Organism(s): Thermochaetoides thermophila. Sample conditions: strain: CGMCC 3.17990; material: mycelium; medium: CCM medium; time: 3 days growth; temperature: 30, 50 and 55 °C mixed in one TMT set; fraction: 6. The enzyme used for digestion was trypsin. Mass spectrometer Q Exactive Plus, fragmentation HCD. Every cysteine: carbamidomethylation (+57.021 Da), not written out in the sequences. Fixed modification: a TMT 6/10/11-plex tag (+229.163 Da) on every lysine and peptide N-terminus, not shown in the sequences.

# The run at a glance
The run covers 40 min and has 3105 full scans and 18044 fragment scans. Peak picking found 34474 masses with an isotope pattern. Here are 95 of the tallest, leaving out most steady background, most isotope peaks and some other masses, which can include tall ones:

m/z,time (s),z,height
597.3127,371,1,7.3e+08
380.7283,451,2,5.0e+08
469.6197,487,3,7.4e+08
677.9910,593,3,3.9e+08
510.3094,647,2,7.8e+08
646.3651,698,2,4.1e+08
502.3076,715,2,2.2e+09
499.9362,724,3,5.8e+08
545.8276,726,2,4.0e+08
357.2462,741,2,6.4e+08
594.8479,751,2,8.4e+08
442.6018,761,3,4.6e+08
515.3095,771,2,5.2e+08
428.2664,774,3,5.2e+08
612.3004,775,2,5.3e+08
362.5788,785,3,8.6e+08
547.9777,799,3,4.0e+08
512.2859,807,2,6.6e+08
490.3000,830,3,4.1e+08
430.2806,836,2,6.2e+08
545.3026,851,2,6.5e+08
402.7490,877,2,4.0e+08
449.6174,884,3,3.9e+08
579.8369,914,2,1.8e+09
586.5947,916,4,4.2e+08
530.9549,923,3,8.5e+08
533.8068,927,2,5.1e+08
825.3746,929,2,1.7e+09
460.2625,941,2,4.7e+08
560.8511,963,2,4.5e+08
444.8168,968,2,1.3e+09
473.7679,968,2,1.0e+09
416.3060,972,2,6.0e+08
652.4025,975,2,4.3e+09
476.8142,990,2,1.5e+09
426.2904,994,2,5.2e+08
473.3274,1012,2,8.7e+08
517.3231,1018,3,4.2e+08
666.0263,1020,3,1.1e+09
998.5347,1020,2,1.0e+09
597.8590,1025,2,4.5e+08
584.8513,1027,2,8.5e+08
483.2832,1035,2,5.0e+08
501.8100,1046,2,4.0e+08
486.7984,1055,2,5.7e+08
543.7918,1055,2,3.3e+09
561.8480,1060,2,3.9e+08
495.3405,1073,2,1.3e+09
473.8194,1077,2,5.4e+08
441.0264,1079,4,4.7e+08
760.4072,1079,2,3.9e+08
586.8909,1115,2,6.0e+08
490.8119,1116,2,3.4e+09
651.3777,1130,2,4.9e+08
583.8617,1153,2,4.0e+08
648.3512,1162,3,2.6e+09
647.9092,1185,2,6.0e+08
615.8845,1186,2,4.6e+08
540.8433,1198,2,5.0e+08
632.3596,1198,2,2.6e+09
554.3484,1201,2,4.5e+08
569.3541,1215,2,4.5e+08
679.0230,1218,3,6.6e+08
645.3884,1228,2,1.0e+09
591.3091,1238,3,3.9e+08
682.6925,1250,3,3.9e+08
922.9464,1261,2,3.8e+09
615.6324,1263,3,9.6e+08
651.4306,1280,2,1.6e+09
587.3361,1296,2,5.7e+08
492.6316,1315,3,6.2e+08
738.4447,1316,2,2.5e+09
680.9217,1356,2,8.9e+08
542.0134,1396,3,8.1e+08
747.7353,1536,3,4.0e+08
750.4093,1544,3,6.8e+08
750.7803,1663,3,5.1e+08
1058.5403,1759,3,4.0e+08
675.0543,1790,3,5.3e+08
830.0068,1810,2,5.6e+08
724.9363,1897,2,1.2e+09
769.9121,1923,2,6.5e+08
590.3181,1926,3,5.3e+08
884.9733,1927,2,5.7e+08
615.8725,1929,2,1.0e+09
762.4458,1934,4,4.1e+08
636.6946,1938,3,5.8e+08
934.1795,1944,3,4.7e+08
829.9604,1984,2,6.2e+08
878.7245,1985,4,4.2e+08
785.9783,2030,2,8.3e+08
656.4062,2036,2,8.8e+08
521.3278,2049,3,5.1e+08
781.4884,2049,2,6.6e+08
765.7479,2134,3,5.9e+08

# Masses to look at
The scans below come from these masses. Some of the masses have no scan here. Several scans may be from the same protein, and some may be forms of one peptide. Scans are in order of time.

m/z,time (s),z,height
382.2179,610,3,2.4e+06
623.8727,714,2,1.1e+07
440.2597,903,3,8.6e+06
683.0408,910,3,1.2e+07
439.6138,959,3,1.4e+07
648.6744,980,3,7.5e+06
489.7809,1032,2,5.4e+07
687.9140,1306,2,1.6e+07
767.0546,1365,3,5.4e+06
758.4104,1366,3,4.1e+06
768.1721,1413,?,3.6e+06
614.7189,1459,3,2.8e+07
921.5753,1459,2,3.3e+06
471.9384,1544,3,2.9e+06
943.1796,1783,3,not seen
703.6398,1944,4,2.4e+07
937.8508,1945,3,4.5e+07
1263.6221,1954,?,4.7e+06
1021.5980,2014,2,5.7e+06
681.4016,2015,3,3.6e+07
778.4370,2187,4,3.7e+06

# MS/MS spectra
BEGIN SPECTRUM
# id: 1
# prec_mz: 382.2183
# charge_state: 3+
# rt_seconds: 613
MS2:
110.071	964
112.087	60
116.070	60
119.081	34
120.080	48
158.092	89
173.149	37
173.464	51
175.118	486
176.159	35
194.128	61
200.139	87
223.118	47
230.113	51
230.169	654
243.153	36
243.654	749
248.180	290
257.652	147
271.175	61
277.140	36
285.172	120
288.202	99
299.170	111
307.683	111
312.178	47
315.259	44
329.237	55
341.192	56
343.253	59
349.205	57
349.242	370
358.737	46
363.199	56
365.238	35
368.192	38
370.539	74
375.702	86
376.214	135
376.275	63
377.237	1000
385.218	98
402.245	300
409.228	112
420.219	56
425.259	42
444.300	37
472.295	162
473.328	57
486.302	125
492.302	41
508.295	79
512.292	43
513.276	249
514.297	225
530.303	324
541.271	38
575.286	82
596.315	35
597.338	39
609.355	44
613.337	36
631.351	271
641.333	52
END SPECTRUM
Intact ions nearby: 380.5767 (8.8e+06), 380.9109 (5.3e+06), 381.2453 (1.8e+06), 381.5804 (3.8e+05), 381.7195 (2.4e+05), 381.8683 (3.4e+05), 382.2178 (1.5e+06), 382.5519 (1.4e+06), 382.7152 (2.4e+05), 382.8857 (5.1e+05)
Proposed sequence: FHTQNIR (confidence 0.99)
Protein: alpha-1,2-Mannosidase (CTHT_0054060, G0SBM0, Chaetomium thermophilum)
Interpreted peaks: y1 = 175.118, y2 = 288.202, y3 = 402.245, y4 = 530.303, y5 = 631.351, b1 = 377.237, b2 = 514.297, b2^2+ = 257.652, y1-17 = 158.092, y2-17 = 271.175, y3-17 = 385.218, y4-18 = 512.292, y4-17 = 513.276, y5-18 = 613.337, y6-18^2+ = 375.702, b3-18 = 597.338, b3-18^2+ = 299.170, b4-18^2+ = 363.199, b5-18^2+ = 420.219, a1 = 349.242, a2 = 486.302, parent-18^3+ = 376.214, int. TQ = 230.113, imm(H) = 110.071, imm(R-17) = 112.087, imm(F) = 120.080, cleaved tag = 230.169

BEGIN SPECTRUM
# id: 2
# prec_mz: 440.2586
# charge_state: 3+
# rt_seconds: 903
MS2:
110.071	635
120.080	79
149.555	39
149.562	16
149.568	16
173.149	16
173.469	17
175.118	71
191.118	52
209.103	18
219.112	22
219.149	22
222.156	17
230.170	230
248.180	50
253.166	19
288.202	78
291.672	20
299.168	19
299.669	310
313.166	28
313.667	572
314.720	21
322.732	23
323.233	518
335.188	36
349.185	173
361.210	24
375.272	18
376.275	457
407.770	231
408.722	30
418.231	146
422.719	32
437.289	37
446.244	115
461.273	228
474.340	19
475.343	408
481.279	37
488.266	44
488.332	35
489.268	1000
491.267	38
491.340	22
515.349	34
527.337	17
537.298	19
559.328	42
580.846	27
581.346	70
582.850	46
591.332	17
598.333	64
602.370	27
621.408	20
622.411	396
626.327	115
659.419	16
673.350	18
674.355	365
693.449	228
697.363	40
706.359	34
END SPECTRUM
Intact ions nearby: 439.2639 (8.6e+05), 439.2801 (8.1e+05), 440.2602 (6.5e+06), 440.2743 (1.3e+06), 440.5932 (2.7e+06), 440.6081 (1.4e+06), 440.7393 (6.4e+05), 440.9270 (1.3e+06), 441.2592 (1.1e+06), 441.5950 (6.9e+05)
Proposed sequence: MGAHAFVK (confidence 0.90)
Protein: FAD/NAD(P)-binding domain-containing protein (CTHT_0049480, G0SBA1, Chaetomium thermophilum)
Interpreted peaks: y1 = 376.275, y2 = 475.343, y3 = 622.411, y4 = 693.449, b1 = 361.210, b2 = 418.231, b3 = 489.268, b4 = 626.327, b4^2+ = 313.667, b5 = 697.363, b5^2+ = 349.185, b6^2+ = 422.719, a3 = 461.273, a4 = 598.333, int. AF-28 = 191.118, int. AH = 209.103, int. AF = 219.112, imm(H) = 110.071, imm(F) = 120.080, cleaved tag = 230.170

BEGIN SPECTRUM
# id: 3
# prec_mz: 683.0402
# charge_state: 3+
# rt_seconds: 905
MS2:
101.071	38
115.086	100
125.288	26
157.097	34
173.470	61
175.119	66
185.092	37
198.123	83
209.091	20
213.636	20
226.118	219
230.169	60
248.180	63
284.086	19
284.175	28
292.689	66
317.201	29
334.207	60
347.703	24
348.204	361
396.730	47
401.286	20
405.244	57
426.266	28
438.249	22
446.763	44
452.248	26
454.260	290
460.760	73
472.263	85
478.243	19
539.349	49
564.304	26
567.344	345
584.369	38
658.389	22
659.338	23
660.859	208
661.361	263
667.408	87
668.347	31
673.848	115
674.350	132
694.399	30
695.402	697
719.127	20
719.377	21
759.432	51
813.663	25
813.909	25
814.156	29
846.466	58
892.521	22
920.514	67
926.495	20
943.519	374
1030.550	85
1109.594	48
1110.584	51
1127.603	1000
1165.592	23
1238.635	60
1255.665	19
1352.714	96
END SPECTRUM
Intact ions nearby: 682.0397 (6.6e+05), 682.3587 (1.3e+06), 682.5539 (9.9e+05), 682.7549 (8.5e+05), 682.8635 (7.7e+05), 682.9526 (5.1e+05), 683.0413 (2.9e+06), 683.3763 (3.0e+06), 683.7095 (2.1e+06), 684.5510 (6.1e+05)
Proposed sequence: SHLQPQPSPSTQELLR (confidence 0.99)
Protein: MAP kinase kinase-like protein (CTHT_0051090, G0SDA6, Chaetomium thermophilum)
Interpreted peaks: y1 = 175.119, y3 = 401.286, y5 = 658.389, y6 = 759.432, y7 = 846.466, y8 = 943.519, y8^2+ = 472.263, y9 = 1030.550, y10 = 1127.603, y10^2+ = 564.304, y11 = 1255.665, y12 = 1352.714, b1 = 317.201, b2 = 454.260, b3 = 567.344, b3^2+ = 284.175, b4 = 695.402, b4^2+ = 348.204, b5^2+ = 396.730, b6 = 920.514, b6^2+ = 460.760, y8-17 = 926.495, y10-18 = 1109.594, y10-17 = 1110.584, y11-17 = 1238.635, y12-17^2+ = 668.347, b6-17^2+ = 452.248, a2 = 426.266, a3 = 539.349, a4 = 667.408, a6 = 892.521, int. PS-28 = 157.097, int. PS = 185.092, int. QP-28 = 198.123, int. QP = 226.118, imm(Q) = 101.071, cleaved tag = 230.169

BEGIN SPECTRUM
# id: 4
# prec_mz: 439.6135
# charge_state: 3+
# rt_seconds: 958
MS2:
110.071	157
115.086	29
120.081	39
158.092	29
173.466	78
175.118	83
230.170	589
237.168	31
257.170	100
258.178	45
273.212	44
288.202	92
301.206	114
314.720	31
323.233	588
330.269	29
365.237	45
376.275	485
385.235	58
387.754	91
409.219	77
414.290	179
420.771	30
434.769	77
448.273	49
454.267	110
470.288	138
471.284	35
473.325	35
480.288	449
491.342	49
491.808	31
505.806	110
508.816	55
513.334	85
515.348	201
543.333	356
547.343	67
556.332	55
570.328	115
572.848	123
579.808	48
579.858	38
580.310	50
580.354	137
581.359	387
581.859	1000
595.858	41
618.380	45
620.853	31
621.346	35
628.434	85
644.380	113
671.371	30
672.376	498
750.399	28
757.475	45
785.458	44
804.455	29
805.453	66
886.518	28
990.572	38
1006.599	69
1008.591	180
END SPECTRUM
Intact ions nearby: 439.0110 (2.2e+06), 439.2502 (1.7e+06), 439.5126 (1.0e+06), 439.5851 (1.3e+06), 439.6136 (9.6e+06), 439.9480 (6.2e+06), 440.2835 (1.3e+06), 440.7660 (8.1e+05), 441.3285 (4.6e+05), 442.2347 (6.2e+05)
Proposed sequence: ALEELRK (confidence 0.98)
Protein: FAD/NAD(P)-binding domain-containing protein (CTHT_0049480, G0SBA1, Chaetomium thermophilum)
Interpreted peaks: y1 = 376.275, y3^2+ = 323.233, y4^2+ = 387.754, y6^2+ = 508.816, b1 = 301.206, b2 = 414.290, b3 = 543.333, b4 = 672.376, b5 = 785.458, b6^2+ = 471.284, y2-17^2+ = 258.178, y3-17 = 628.434, y3-17^2+ = 314.720, y4-17 = 757.475, y5-17 = 886.518, a1 = 273.212, a4 = 644.380, cleaved tag = 230.170

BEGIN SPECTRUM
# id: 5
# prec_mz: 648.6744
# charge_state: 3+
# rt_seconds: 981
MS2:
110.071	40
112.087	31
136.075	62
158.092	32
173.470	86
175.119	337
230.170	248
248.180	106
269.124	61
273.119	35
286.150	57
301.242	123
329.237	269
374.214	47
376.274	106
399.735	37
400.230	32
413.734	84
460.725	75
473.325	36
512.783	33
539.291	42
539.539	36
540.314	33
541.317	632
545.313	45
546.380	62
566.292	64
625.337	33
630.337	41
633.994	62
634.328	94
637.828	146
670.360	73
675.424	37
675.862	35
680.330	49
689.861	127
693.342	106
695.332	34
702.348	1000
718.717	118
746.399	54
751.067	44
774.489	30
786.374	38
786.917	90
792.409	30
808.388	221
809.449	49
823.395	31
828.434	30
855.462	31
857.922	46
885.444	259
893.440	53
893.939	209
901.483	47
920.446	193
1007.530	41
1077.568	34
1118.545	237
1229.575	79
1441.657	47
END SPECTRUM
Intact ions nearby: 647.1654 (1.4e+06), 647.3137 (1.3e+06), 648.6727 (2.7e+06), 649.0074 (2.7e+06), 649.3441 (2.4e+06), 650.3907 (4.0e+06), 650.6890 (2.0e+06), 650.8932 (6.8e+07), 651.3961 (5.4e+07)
Proposed sequence: VPDERPTPQELYDR (confidence 0.90)
Protein: MAP kinase kinase-like protein (CTHT_0051090, G0SDA6, Chaetomium thermophilum)
Interpreted peaks: y1 = 175.119, y4 = 566.292, y5 = 695.332, y6 = 823.395, y7 = 920.446, y7^2+ = 460.725, y9 = 1118.545, y10^2+ = 637.828, y11^2+ = 702.348, y13^2+ = 808.388, b1 = 329.237, b3 = 541.317, b4 = 670.360, b5^2+ = 413.734, b7^2+ = 512.783, b9^2+ = 625.337, b10^2+ = 689.861, b11^2+ = 746.399, b13^2+ = 885.444, y1-17 = 158.092, y2-17 = 273.119, y11-18^2+ = 693.342, b7-17 = 1007.530, a1 = 301.242, int. ER = 286.150, imm(R-17) = 112.087, imm(Y) = 136.075, cleaved tag = 230.170

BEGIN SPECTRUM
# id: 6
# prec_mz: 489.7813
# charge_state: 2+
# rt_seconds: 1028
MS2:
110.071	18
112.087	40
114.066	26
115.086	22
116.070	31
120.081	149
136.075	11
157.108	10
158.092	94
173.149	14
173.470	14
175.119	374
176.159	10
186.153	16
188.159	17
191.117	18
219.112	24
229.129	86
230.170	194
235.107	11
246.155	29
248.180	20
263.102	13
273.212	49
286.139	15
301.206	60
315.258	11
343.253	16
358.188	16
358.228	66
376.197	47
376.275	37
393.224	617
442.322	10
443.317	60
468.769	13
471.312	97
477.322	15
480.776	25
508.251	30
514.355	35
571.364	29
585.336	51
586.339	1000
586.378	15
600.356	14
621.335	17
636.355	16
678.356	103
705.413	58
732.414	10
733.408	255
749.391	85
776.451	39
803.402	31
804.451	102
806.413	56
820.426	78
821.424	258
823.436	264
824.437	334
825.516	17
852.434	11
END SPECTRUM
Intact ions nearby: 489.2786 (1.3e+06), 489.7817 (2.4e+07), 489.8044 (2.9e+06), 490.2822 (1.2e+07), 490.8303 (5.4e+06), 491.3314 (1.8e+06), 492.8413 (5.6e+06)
Proposed sequence: AGIDFAR (confidence 0.99)
Protein: FAD-binding PCMH-type domain-containing protein (CTHT_0000580, G0RYU2, Chaetomium thermophilum)
Interpreted peaks: y1 = 175.119, y2 = 246.155, y3 = 393.224, y4 = 508.251, y5 = 621.335, y6 = 678.356, b1 = 301.206, b2 = 358.228, b3 = 471.312, b4 = 586.339, b5 = 733.408, b6 = 804.451, y1-18 = 157.108, y1-17 = 158.092, y2-17 = 229.129, y3-17 = 376.197, a1 = 273.212, a3 = 443.317, a5 = 705.413, a6 = 776.451, parent-18^2+ = 480.776, int. FA-28 = 191.117, int. FA = 219.112, int. DF-28 = 235.107, int. DF = 263.102, int. GID = 286.139, imm(R-17) = 112.087, imm(F) = 120.081, cleaved tag = 230.170

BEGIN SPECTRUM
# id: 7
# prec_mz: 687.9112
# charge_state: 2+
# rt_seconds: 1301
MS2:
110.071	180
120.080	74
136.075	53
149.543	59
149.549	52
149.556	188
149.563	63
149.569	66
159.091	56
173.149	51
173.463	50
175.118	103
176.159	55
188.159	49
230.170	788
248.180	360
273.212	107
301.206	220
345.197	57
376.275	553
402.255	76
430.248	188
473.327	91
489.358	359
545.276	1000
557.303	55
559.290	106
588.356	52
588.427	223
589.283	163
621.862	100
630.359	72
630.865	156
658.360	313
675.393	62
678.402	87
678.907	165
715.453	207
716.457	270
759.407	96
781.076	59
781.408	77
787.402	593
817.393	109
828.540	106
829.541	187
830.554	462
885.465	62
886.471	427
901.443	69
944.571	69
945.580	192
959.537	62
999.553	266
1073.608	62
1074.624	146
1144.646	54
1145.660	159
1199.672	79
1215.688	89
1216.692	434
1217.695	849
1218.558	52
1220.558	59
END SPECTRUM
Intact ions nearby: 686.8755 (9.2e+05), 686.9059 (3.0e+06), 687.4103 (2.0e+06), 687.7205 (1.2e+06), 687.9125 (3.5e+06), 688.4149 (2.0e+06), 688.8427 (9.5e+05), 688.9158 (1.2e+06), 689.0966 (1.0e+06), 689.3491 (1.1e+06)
Proposed sequence: AEDLEVIK (confidence 0.99)
Protein: MAP kinase kinase-like protein (CTHT_0051090, G0SDA6, Chaetomium thermophilum)
Interpreted peaks: y1 = 376.275, y2 = 489.358, y3 = 588.427, y5 = 830.554, y6 = 945.580, y7 = 1074.624, b1 = 301.206, b2 = 430.248, b3 = 545.276, b4 = 658.360, b5 = 787.402, b6 = 886.471, b7 = 999.553, a1 = 273.212, a2 = 402.255, a5 = 759.407, parent-18^2+ = 678.907, cleaved tag = 230.170

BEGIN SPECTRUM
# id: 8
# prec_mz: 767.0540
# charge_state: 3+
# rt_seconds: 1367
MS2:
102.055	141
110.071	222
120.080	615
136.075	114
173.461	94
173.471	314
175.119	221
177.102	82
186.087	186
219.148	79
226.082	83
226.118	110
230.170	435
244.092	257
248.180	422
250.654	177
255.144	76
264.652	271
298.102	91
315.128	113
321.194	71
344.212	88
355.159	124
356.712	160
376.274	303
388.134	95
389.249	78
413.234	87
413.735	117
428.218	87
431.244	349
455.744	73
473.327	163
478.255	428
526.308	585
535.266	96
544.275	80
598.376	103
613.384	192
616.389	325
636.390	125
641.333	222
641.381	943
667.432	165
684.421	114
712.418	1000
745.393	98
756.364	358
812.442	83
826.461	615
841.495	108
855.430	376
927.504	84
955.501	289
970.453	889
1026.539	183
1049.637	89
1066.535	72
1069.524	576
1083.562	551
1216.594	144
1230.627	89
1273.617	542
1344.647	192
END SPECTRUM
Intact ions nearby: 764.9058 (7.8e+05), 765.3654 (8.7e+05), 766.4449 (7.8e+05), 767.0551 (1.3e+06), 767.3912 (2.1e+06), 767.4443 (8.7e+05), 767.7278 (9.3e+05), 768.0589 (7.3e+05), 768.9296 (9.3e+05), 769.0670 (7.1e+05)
Proposed sequence: NSPLANEAGFVDVDDHTLR (confidence 0.99)
Protein: FAD/NAD(P)-binding domain-containing protein (CTHT_0049480, G0SBA1, Chaetomium thermophilum)
Interpreted peaks: y1 = 175.119, y3 = 389.249, y4 = 526.308, y5 = 641.333, y6 = 756.364, y7 = 855.430, y7^2+ = 428.218, y8 = 970.453, y9 = 1069.524, y9^2+ = 535.266, y10 = 1216.594, y11 = 1273.617, y12 = 1344.647, b1 = 344.212, b2 = 431.244, b4 = 641.381, b5 = 712.418, b6 = 826.461, b7 = 955.501, b8 = 1026.539, b9 = 1083.562, b10 = 1230.627, y4-17^2+ = 255.144, b2-18 = 413.234, b9-17 = 1066.535, a4 = 613.384, a5 = 684.421, a7 = 927.504, int. AN = 186.087, int. NE-18 = 226.082, int. NE = 244.092, int. ANE = 315.128, imm(E) = 102.055, imm(H) = 110.071, imm(F) = 120.080, cleaved tag = 230.170

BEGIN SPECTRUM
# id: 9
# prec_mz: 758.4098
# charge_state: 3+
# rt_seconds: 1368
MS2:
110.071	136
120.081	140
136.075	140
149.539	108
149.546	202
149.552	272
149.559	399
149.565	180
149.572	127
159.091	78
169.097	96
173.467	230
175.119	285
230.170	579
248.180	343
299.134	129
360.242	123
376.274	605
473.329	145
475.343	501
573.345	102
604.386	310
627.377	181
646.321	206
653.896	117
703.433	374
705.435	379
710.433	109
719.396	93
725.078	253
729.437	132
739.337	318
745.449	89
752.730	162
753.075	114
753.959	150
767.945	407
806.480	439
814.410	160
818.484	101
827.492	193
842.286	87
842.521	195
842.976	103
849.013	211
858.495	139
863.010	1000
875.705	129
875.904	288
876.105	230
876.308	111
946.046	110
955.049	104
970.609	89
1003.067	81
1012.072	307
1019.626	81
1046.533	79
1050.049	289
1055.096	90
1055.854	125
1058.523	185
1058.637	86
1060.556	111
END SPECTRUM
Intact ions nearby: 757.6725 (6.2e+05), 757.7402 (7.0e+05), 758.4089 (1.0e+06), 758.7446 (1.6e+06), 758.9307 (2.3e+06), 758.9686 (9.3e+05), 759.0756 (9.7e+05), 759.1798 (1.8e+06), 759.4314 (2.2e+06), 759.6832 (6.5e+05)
Proposed sequence: none found

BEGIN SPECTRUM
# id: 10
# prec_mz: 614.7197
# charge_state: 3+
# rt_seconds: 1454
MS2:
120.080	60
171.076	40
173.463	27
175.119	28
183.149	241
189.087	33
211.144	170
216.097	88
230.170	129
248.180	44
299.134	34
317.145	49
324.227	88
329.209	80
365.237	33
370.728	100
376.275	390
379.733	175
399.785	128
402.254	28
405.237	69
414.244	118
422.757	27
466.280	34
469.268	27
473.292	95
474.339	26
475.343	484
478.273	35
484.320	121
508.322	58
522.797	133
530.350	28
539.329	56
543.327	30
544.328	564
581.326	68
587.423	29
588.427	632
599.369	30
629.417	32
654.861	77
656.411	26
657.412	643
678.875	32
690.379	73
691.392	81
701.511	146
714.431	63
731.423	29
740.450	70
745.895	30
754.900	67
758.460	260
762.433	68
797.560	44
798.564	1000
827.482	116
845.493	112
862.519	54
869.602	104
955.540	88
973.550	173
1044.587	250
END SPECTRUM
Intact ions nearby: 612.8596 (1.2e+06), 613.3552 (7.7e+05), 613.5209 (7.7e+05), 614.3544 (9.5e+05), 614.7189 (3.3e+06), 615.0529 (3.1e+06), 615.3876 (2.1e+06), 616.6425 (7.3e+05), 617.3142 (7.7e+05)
Proposed sequence: TAAAITSQAPILVK (confidence 0.99)
Protein: FAD/NAD(P)-binding domain-containing protein (CTHT_0049480, G0SBA1, Chaetomium thermophilum)
Interpreted peaks: y1 = 376.275, y2 = 475.343, y3 = 588.427, y4 = 701.511, y5 = 798.564, y5^2+ = 399.785, y6 = 869.602, b2 = 402.254, b3 = 473.292, b4 = 544.328, b5 = 657.412, b6 = 758.460, b7 = 845.493, b8 = 973.550, b9 = 1044.587, b6-18 = 740.450, b7-18 = 827.482, b8-18 = 955.540, a5 = 629.417, int. TS-18 = 171.076, int. PI-28 = 183.149, int. TS = 189.087, int. PI = 211.144, int. SQ = 216.097, int. TSQ-18 = 299.134, int. TSQ = 317.145, int. PIL = 324.227, cleaved tag = 230.170

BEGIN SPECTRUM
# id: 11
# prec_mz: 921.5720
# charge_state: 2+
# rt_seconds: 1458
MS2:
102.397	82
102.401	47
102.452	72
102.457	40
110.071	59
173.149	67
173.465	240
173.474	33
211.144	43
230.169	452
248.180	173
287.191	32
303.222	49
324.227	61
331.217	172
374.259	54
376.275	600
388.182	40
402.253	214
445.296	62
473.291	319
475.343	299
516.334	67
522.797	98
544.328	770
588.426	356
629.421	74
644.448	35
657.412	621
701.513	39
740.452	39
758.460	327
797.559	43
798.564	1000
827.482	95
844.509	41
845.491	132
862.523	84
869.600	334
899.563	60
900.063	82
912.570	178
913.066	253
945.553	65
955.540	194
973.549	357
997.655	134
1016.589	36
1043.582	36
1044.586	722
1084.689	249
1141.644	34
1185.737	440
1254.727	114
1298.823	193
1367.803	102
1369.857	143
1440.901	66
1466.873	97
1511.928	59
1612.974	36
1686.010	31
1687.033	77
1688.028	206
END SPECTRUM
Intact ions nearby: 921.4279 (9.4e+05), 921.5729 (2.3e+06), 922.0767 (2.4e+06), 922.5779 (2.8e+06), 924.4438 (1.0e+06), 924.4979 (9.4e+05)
Same neutral mass as scan 10, at another charge and at about the same time. Recurring here: scan 10's b8, b9, y1, y2, y3, y4, y5 and y6.
Proposed sequence: TAAAITSQAPILVK (confidence 0.99)
Protein: FAD/NAD(P)-binding domain-containing protein (CTHT_0049480, G0SBA1, Chaetomium thermophilum)
Interpreted peaks: y1 = 376.275, y2 = 475.343, y3 = 588.426, y4 = 701.513, y5 = 798.564, y6 = 869.600, y7 = 997.655, y8 = 1084.689, y9 = 1185.737, y10 = 1298.823, y11 = 1369.857, y12 = 1440.901, y13 = 1511.928, b1 = 331.217, b2 = 402.253, b3 = 473.291, b4 = 544.328, b5 = 657.412, b6 = 758.460, b7 = 845.491, b8 = 973.549, b9 = 1044.586, b10 = 1141.644, b11 = 1254.727, b12 = 1367.803, b13 = 1466.873, b6-18 = 740.452, b7-18 = 827.482, b8-18 = 955.540, a1 = 303.222, a2 = 374.259, a3 = 445.296, a4 = 516.334, a5 = 629.421, a8 = 945.553, a9 = 1016.589, parent-18^2+ = 912.570, parent-17^2+ = 913.066, int. PI = 211.144, int. PIL = 324.227, int. TSQA = 388.182, cleaved tag = 230.169

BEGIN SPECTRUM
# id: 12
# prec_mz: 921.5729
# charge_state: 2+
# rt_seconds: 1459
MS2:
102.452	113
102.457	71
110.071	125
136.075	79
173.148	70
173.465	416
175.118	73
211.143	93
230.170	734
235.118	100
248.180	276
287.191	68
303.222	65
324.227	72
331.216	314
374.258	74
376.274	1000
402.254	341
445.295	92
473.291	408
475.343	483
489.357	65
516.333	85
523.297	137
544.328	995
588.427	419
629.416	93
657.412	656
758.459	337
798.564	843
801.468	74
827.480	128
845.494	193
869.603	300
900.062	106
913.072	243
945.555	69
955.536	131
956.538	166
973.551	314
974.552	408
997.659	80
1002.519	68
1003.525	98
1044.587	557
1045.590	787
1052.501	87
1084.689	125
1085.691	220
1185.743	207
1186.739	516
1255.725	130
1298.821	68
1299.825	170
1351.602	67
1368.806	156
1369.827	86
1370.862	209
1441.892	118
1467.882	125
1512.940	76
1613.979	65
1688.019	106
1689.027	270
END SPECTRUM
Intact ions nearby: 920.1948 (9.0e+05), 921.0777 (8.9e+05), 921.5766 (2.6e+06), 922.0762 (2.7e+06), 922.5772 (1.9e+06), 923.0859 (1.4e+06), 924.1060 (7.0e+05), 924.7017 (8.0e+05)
Same precursor as scan 11 and at about the same time. The peaks in common include scan 11's y2, y3, y5, y6, y7, y8, y9 and y10.
Proposed sequence: TAAAITSQAPILVK (confidence 0.99)
Protein: FAD/NAD(P)-binding domain-containing protein (CTHT_0049480, G0SBA1, Chaetomium thermophilum)
Interpreted peaks: y1 = 376.274, y2 = 475.343, y3 = 588.427, y5 = 798.564, y6 = 869.603, y7 = 997.659, y8 = 1084.689, y9 = 1185.743, y10 = 1298.821, b1 = 331.216, b2 = 402.254, b3 = 473.291, b4 = 544.328, b5 = 657.412, b6 = 758.459, b7 = 845.494, b8 = 973.551, b9 = 1044.587, b7-18 = 827.480, b8-18 = 955.536, a1 = 303.222, a2 = 374.258, a3 = 445.295, a4 = 516.333, a5 = 629.416, a8 = 945.555, int. PI = 211.143, int. PIL = 324.227, cleaved tag = 230.170

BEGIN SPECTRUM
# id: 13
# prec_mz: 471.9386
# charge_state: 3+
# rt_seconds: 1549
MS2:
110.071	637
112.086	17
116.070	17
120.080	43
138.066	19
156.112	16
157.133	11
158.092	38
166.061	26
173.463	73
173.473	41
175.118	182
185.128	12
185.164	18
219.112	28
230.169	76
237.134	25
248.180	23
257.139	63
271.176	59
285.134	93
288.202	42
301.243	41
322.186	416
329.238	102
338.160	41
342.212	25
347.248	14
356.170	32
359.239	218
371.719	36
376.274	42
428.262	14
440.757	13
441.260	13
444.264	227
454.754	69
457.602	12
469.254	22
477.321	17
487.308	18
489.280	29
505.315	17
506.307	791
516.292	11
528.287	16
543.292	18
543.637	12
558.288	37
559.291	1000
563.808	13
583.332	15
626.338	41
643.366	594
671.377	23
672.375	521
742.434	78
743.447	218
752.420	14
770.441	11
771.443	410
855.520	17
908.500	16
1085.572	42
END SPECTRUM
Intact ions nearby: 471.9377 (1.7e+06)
Proposed sequence: VDDLVHFALR (confidence 0.99)
Protein: mitochondrial processing peptidase (CTHT_0055060, G0SBW8, Chaetomium thermophilum)
Interpreted peaks: y1 = 175.118, y2 = 288.202, y3 = 359.239, y4 = 506.307, y5 = 643.366, y5^2+ = 322.186, y6 = 742.434, y6^2+ = 371.719, y7 = 855.520, y7^2+ = 428.262, y9 = 1085.572, y9^2+ = 543.292, b1 = 329.238, b2 = 444.264, b3 = 559.291, b4 = 672.375, b5 = 771.443, b6 = 908.500, b6^2+ = 454.754, b7^2+ = 528.287, b8^2+ = 563.808, y1-17 = 158.092, y2-17 = 271.176, y3-17 = 342.212, y4-17 = 489.280, y5-17 = 626.338, a1 = 301.243, a5 = 743.447, int. AL-28 = 157.133, int. AL = 185.128, int. FA = 219.112, int. VH = 237.134, int. HF-28 = 257.139, int. HF = 285.134, int. HFA = 356.170, int. HFAL = 469.254, imm(H) = 110.071, imm(R-17) = 112.086, imm(F) = 120.080, cleaved tag = 230.169

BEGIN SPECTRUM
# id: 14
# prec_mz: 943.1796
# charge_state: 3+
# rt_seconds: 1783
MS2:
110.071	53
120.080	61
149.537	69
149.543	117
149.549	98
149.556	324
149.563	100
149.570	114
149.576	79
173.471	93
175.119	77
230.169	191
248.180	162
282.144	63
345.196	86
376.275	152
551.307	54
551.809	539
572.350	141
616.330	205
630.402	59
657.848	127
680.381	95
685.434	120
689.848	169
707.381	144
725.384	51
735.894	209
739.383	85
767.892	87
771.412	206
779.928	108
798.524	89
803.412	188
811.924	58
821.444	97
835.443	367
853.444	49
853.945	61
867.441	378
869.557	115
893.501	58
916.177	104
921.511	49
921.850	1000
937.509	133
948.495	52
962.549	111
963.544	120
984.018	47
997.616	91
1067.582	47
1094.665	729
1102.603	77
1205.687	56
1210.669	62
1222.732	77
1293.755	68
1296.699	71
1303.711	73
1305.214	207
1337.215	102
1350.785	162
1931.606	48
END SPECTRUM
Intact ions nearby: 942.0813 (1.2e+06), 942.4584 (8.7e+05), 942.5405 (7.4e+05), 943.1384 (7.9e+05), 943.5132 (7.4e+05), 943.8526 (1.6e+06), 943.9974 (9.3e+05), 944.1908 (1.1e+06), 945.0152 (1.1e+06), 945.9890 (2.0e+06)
Proposed sequence: DGEKVDEM(+15.99)VGAQPQALLGLLNR (confidence 0.99)
Protein: Thioredoxin (CTHT_0037020, G0S7P1, Chaetomium thermophilum)
Interpreted peaks: y1 = 175.119, y5 = 572.350, y6 = 685.434, y7 = 798.524, y8 = 869.557, y9 = 997.616, y10 = 1094.665, y11 = 1222.732, y12 = 1293.755, y13 = 1350.785, b1 = 345.196, b6 = 1102.603, b6^2+ = 551.809, b7^2+ = 616.330, b8^2+ = 689.848, b9^2+ = 739.383, b10^2+ = 767.892, b11^2+ = 803.412, b12^2+ = 867.441, y11-17 = 1205.687, parent-64^3+ = 921.850, parent-17^3+ = 937.509, cleaved tag = 230.169

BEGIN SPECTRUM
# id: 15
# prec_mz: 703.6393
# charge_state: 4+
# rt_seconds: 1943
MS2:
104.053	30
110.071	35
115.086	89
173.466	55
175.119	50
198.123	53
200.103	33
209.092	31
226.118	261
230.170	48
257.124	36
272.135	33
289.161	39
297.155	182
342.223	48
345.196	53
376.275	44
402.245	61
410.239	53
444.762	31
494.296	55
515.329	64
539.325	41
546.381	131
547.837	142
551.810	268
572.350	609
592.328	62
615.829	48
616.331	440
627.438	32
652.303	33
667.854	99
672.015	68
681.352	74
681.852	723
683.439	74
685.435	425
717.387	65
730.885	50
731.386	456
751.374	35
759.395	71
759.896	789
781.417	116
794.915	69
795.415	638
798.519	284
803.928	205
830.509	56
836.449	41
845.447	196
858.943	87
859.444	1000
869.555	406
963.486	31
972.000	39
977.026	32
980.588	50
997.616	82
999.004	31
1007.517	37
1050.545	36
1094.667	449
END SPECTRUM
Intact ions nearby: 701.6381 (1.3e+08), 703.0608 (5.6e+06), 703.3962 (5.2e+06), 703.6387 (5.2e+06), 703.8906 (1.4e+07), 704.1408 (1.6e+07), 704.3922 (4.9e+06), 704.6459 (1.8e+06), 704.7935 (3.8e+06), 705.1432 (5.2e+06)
Compared with scan 14, this peptide measures about 15.99 Da lighter. Recurring here: that scan's b7^2+, y1, y5, y6, y7, y8, y9 and y10. Shifted by that mass, divided by the ion's charge: that scan's b8^2+ to 681.852, b9^2+ to 731.386, b10^2+ to 759.896, b11^2+ to 795.415, b12^2+ to 859.444.
Proposed sequence: DGEKVDEMVGAQPQALLGLLNR (confidence 0.99)
Protein: Thioredoxin (CTHT_0037020, G0S7P1, Chaetomium thermophilum)
Interpreted peaks: y1 = 175.119, y2 = 289.161, y3 = 402.245, y4 = 515.329, y5 = 572.350, y6 = 685.435, y7 = 798.519, y8 = 869.555, y9 = 997.616, y10 = 1094.667, y10^2+ = 547.837, b1 = 345.196, b4^2+ = 444.762, b5^2+ = 494.296, b6^2+ = 551.810, b7^2+ = 616.331, b8^2+ = 681.852, b9^2+ = 731.386, b10^2+ = 759.896, b11^2+ = 795.415, b12^2+ = 859.444, b14^2+ = 972.000, b15^2+ = 1007.517, y2-17 = 272.135, y9-17 = 980.588, y10-17^2+ = 539.325, b14-17^2+ = 963.486, b15-17^2+ = 999.004, int. QP-28 = 198.123, int. AQ = 200.103, int. QP = 226.118, int. GAQ = 257.124, int. AQP = 297.155, int. PQAL = 410.239, imm(M) = 104.053, cleaved tag = 230.170

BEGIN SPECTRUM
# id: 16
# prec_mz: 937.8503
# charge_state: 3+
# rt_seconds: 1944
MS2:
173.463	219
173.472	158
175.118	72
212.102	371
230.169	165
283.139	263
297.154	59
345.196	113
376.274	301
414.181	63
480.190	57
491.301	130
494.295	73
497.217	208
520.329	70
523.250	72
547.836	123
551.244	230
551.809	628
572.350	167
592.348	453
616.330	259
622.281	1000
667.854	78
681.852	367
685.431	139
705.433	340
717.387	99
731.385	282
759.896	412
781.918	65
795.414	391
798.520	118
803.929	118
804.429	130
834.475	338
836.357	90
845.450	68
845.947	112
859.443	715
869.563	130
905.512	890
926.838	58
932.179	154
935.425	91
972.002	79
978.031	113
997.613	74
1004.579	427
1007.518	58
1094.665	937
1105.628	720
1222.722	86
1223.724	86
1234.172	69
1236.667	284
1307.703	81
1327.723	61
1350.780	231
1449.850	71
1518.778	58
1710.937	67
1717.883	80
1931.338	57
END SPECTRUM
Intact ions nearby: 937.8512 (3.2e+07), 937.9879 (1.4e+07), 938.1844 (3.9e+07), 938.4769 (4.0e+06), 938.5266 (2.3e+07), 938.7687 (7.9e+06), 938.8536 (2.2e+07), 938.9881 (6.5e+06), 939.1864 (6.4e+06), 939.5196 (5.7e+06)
Same neutral mass as scan 15, in a different charge state and at about the same time. The peaks in common include that scan's b15^2+, y1, y5, y6, y7, y9, y10 and y10^2+.
Proposed sequence: DGEKVDEMVGAQPQALLGLLNR (confidence 0.99)
Protein: Thioredoxin (CTHT_0037020, G0S7P1, Chaetomium thermophilum)
Interpreted peaks: y1 = 175.118, y5 = 572.350, y6 = 685.431, y7 = 798.520, y9 = 997.613, y10 = 1094.665, y10^2+ = 547.836, y11 = 1222.722, y13 = 1350.780, y14 = 1449.850, y21^2+ = 1234.172, b1 = 345.196, b5^2+ = 494.295, b6^2+ = 551.809, b7^2+ = 616.330, b8^2+ = 681.852, b9^2+ = 731.385, b10 = 1518.778, b10^2+ = 759.896, b11^2+ = 795.414, b12 = 1717.883, b12^2+ = 859.443, b14^2+ = 972.002, b15^2+ = 1007.518, parent-17^3+ = 932.179, int. AQP = 297.154, cleaved tag = 230.169, y11 isotope = 1223.724

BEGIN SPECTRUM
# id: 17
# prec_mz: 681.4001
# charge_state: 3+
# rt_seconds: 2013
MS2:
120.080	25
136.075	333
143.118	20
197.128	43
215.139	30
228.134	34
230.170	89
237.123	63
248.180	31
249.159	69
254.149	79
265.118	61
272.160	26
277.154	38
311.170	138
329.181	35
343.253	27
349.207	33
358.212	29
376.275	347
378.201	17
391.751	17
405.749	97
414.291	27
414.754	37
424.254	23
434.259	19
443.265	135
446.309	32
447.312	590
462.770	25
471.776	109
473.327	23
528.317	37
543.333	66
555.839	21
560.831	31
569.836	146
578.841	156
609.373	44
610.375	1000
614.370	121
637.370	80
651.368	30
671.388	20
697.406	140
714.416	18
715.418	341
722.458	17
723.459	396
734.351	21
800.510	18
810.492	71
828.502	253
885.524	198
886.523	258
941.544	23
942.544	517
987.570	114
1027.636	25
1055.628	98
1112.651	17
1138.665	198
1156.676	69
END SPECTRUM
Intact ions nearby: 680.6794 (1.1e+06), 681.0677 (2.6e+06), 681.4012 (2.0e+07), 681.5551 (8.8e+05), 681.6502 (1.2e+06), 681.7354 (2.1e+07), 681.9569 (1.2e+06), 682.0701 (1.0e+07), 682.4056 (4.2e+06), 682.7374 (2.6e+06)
Proposed sequence: IAEATLGGLTYLYAK (confidence 0.99)
Protein: MAP kinase kinase-like protein (CTHT_0051090, G0SDA6, Chaetomium thermophilum)
Interpreted peaks: y1 = 376.275, y2 = 447.312, y3 = 610.375, y4 = 723.459, y5 = 886.523, y6 = 987.570, b1 = 343.253, b2 = 414.291, b3 = 543.333, b4 = 614.370, b5 = 715.418, b6 = 828.502, b7 = 885.524, b8 = 942.544, b9 = 1055.628, b10 = 1156.676, b5-18 = 697.406, b6-18 = 810.492, b10-18 = 1138.665, a6 = 800.510, a9 = 1027.636, int. TL-18 = 197.128, int. TL = 215.139, int. LGG = 228.134, int. TY-28 = 237.123, int. YL-28 = 249.159, int. TLG-18 = 254.149, int. TY = 265.118, int. TLG = 272.160, int. YL = 277.154, int. TLGG = 329.181, int. LTY = 378.201, imm(Y) = 136.075, cleaved tag = 230.170

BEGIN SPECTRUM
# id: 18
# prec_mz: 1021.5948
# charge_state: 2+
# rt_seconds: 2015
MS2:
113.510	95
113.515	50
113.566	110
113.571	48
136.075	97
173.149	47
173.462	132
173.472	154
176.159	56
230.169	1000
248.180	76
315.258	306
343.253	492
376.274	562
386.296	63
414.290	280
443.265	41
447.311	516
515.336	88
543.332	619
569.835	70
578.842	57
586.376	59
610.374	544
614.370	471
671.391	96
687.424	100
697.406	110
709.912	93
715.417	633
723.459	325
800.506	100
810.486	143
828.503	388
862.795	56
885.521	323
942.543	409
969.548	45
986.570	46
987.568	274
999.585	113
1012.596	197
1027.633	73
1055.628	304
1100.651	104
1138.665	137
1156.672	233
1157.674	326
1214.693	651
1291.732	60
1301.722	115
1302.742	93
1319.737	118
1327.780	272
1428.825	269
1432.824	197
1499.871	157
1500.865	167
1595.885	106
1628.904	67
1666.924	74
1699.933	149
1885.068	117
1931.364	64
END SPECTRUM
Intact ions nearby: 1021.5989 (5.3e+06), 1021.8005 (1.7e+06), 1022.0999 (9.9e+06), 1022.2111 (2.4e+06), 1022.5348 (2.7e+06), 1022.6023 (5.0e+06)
Same neutral mass as scan 17, at another charge and at about the same time. Recurring here: scan 17's b8, b9, b10, y1, y2, y3, y4 and y6.
Proposed sequence: IAEATLGGLTYLYAK (confidence 0.99)
Protein: MAP kinase kinase-like protein (CTHT_0051090, G0SDA6, Chaetomium thermophilum)
Interpreted peaks: y1 = 376.274, y2 = 447.311, y3 = 610.374, y4 = 723.459, y6 = 987.568, y7 = 1100.651, y8 = 1157.674, y9 = 1214.693, y10 = 1327.780, y11 = 1428.825, y12 = 1499.871, y13 = 1628.904, y14 = 1699.933, b1 = 343.253, b2 = 414.290, b3 = 543.332, b4 = 614.370, b5 = 715.417, b6 = 828.503, b7 = 885.521, b8 = 942.543, b9 = 1055.628, b10 = 1156.672, b11 = 1319.737, b12 = 1432.824, b13 = 1595.885, b14 = 1666.924, b5-18 = 697.406, b6-18 = 810.486, b10-18 = 1138.665, b11-18 = 1301.722, a1 = 315.258, a2 = 386.296, a3 = 515.336, a4 = 586.376, a5 = 687.424, a6 = 800.506, a9 = 1027.633, parent-18^2+ = 1012.596, imm(Y) = 136.075, cleaved tag = 230.169, y12 isotope = 1500.865

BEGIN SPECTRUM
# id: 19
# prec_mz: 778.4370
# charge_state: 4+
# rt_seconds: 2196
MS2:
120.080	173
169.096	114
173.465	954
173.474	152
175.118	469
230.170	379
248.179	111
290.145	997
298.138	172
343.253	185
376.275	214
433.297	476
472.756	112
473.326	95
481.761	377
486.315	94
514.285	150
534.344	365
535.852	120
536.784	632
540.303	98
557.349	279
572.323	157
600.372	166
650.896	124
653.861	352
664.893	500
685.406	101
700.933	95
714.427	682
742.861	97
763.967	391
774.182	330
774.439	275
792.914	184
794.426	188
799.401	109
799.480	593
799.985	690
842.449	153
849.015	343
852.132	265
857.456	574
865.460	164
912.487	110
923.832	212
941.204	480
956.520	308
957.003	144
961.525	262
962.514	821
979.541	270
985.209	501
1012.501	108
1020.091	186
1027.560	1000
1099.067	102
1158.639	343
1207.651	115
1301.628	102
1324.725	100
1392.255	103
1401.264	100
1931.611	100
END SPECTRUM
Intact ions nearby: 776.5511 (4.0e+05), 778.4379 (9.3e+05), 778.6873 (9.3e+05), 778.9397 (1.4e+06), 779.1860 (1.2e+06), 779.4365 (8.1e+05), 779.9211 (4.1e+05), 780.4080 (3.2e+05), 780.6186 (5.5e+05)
Proposed sequence: IVDKGVEEVVAVINDFYKDDR (confidence 0.99)
Protein: GPI ethanolamine phosphate transferase 1 (CTHT_0034050, G0S637, Chaetomium thermophilum)
Interpreted peaks: y1 = 175.118, y2 = 290.145, y6^2+ = 536.784, y8 = 1301.628, y11^2+ = 792.914, y12^2+ = 842.449, y17^2+ = 1099.067, y18^3+ = 852.132, b1 = 343.253, b3 = 557.349, b5^2+ = 486.315, b6^2+ = 535.852, b7^2+ = 600.372, b8^2+ = 664.893, b9^2+ = 714.427, b10^2+ = 763.967, b11^2+ = 799.480, b12^2+ = 849.015, b15^2+ = 1020.091, b19^3+ = 941.204, b20^3+ = 979.541, y15-17^2+ = 1012.501, parent-17^4+ = 774.182, imm(F) = 120.080, cleaved tag = 230.170, parent-17^4+ isotope = 774.439, b11^2+ isotope = 799.985

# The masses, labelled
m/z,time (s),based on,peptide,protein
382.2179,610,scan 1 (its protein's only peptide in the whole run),FHTQNIR,"alpha-1,2-Mannosidase (G0SBM0) (rests on one peptide)"
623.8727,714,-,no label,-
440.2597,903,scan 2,MGAHAFVK,FAD/NAD(P)-binding domain-containing protein (G0SBA1)
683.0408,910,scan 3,SHLQPQPSPSTQELLR,MAP kinase kinase-like protein (G0SDA6)
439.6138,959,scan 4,ALEELRK,FAD/NAD(P)-binding domain-containing protein (G0SBA1)
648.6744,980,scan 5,VPDERPTPQELYDR,MAP kinase kinase-like protein (G0SDA6)
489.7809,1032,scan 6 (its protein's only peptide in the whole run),AGIDFAR,FAD-binding PCMH-type domain-containing protein (G0RYU2) (rests on one peptide)
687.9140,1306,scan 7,AEDLEVIK,MAP kinase kinase-like protein (G0SDA6)
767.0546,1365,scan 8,NSPLANEAGFVDVDDHTLR,FAD/NAD(P)-binding domain-containing protein (G0SBA1)
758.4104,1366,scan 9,no label,-
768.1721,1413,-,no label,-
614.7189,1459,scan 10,TAAAITSQAPILVK,FAD/NAD(P)-binding domain-containing protein (G0SBA1)
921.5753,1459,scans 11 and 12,TAAAITSQAPILVK,FAD/NAD(P)-binding domain-containing protein (G0SBA1)
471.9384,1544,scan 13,VDDLVHFALR,mitochondrial processing peptidase (G0SBW8)
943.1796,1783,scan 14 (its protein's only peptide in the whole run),DGEKVDEM(+15.99)VGAQPQALLGLLNR,Thioredoxin (G0S7P1) (rests on one peptide)
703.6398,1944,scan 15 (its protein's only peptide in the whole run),DGEKVDEMVGAQPQALLGLLNR,Thioredoxin (G0S7P1) (rests on one peptide)
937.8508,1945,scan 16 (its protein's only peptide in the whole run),DGEKVDEMVGAQPQALLGLLNR,Thioredoxin (G0S7P1) (rests on one peptide)
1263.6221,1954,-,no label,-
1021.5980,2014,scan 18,IAEATLGGLTYLYAK,MAP kinase kinase-like protein (G0SDA6)
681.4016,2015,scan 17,IAEATLGGLTYLYAK,MAP kinase kinase-like protein (G0SDA6)
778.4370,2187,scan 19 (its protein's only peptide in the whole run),IVDKGVEEVVAVINDFYKDDR,GPI ethanolamine phosphate transferase 1 (G0S637) (rests on one peptide)

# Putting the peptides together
- Scans 2, 4, 8, 10, 11 and 12: 4 peptides of FAD/NAD(P)-binding domain-containing protein (CTHT_0049480, G0SBA1, Chaetomium thermophilum). These scans cover residues 255-261, 304-330 and 351-364 of its 455 residues.
- Scans 3, 5, 7, 17 and 18: 4 peptides of MAP kinase kinase-like protein (CTHT_0051090, G0SDA6, Chaetomium thermophilum). These scans cover residues 57-64, 154-168, 300-313 and 342-357 of its 484 residues.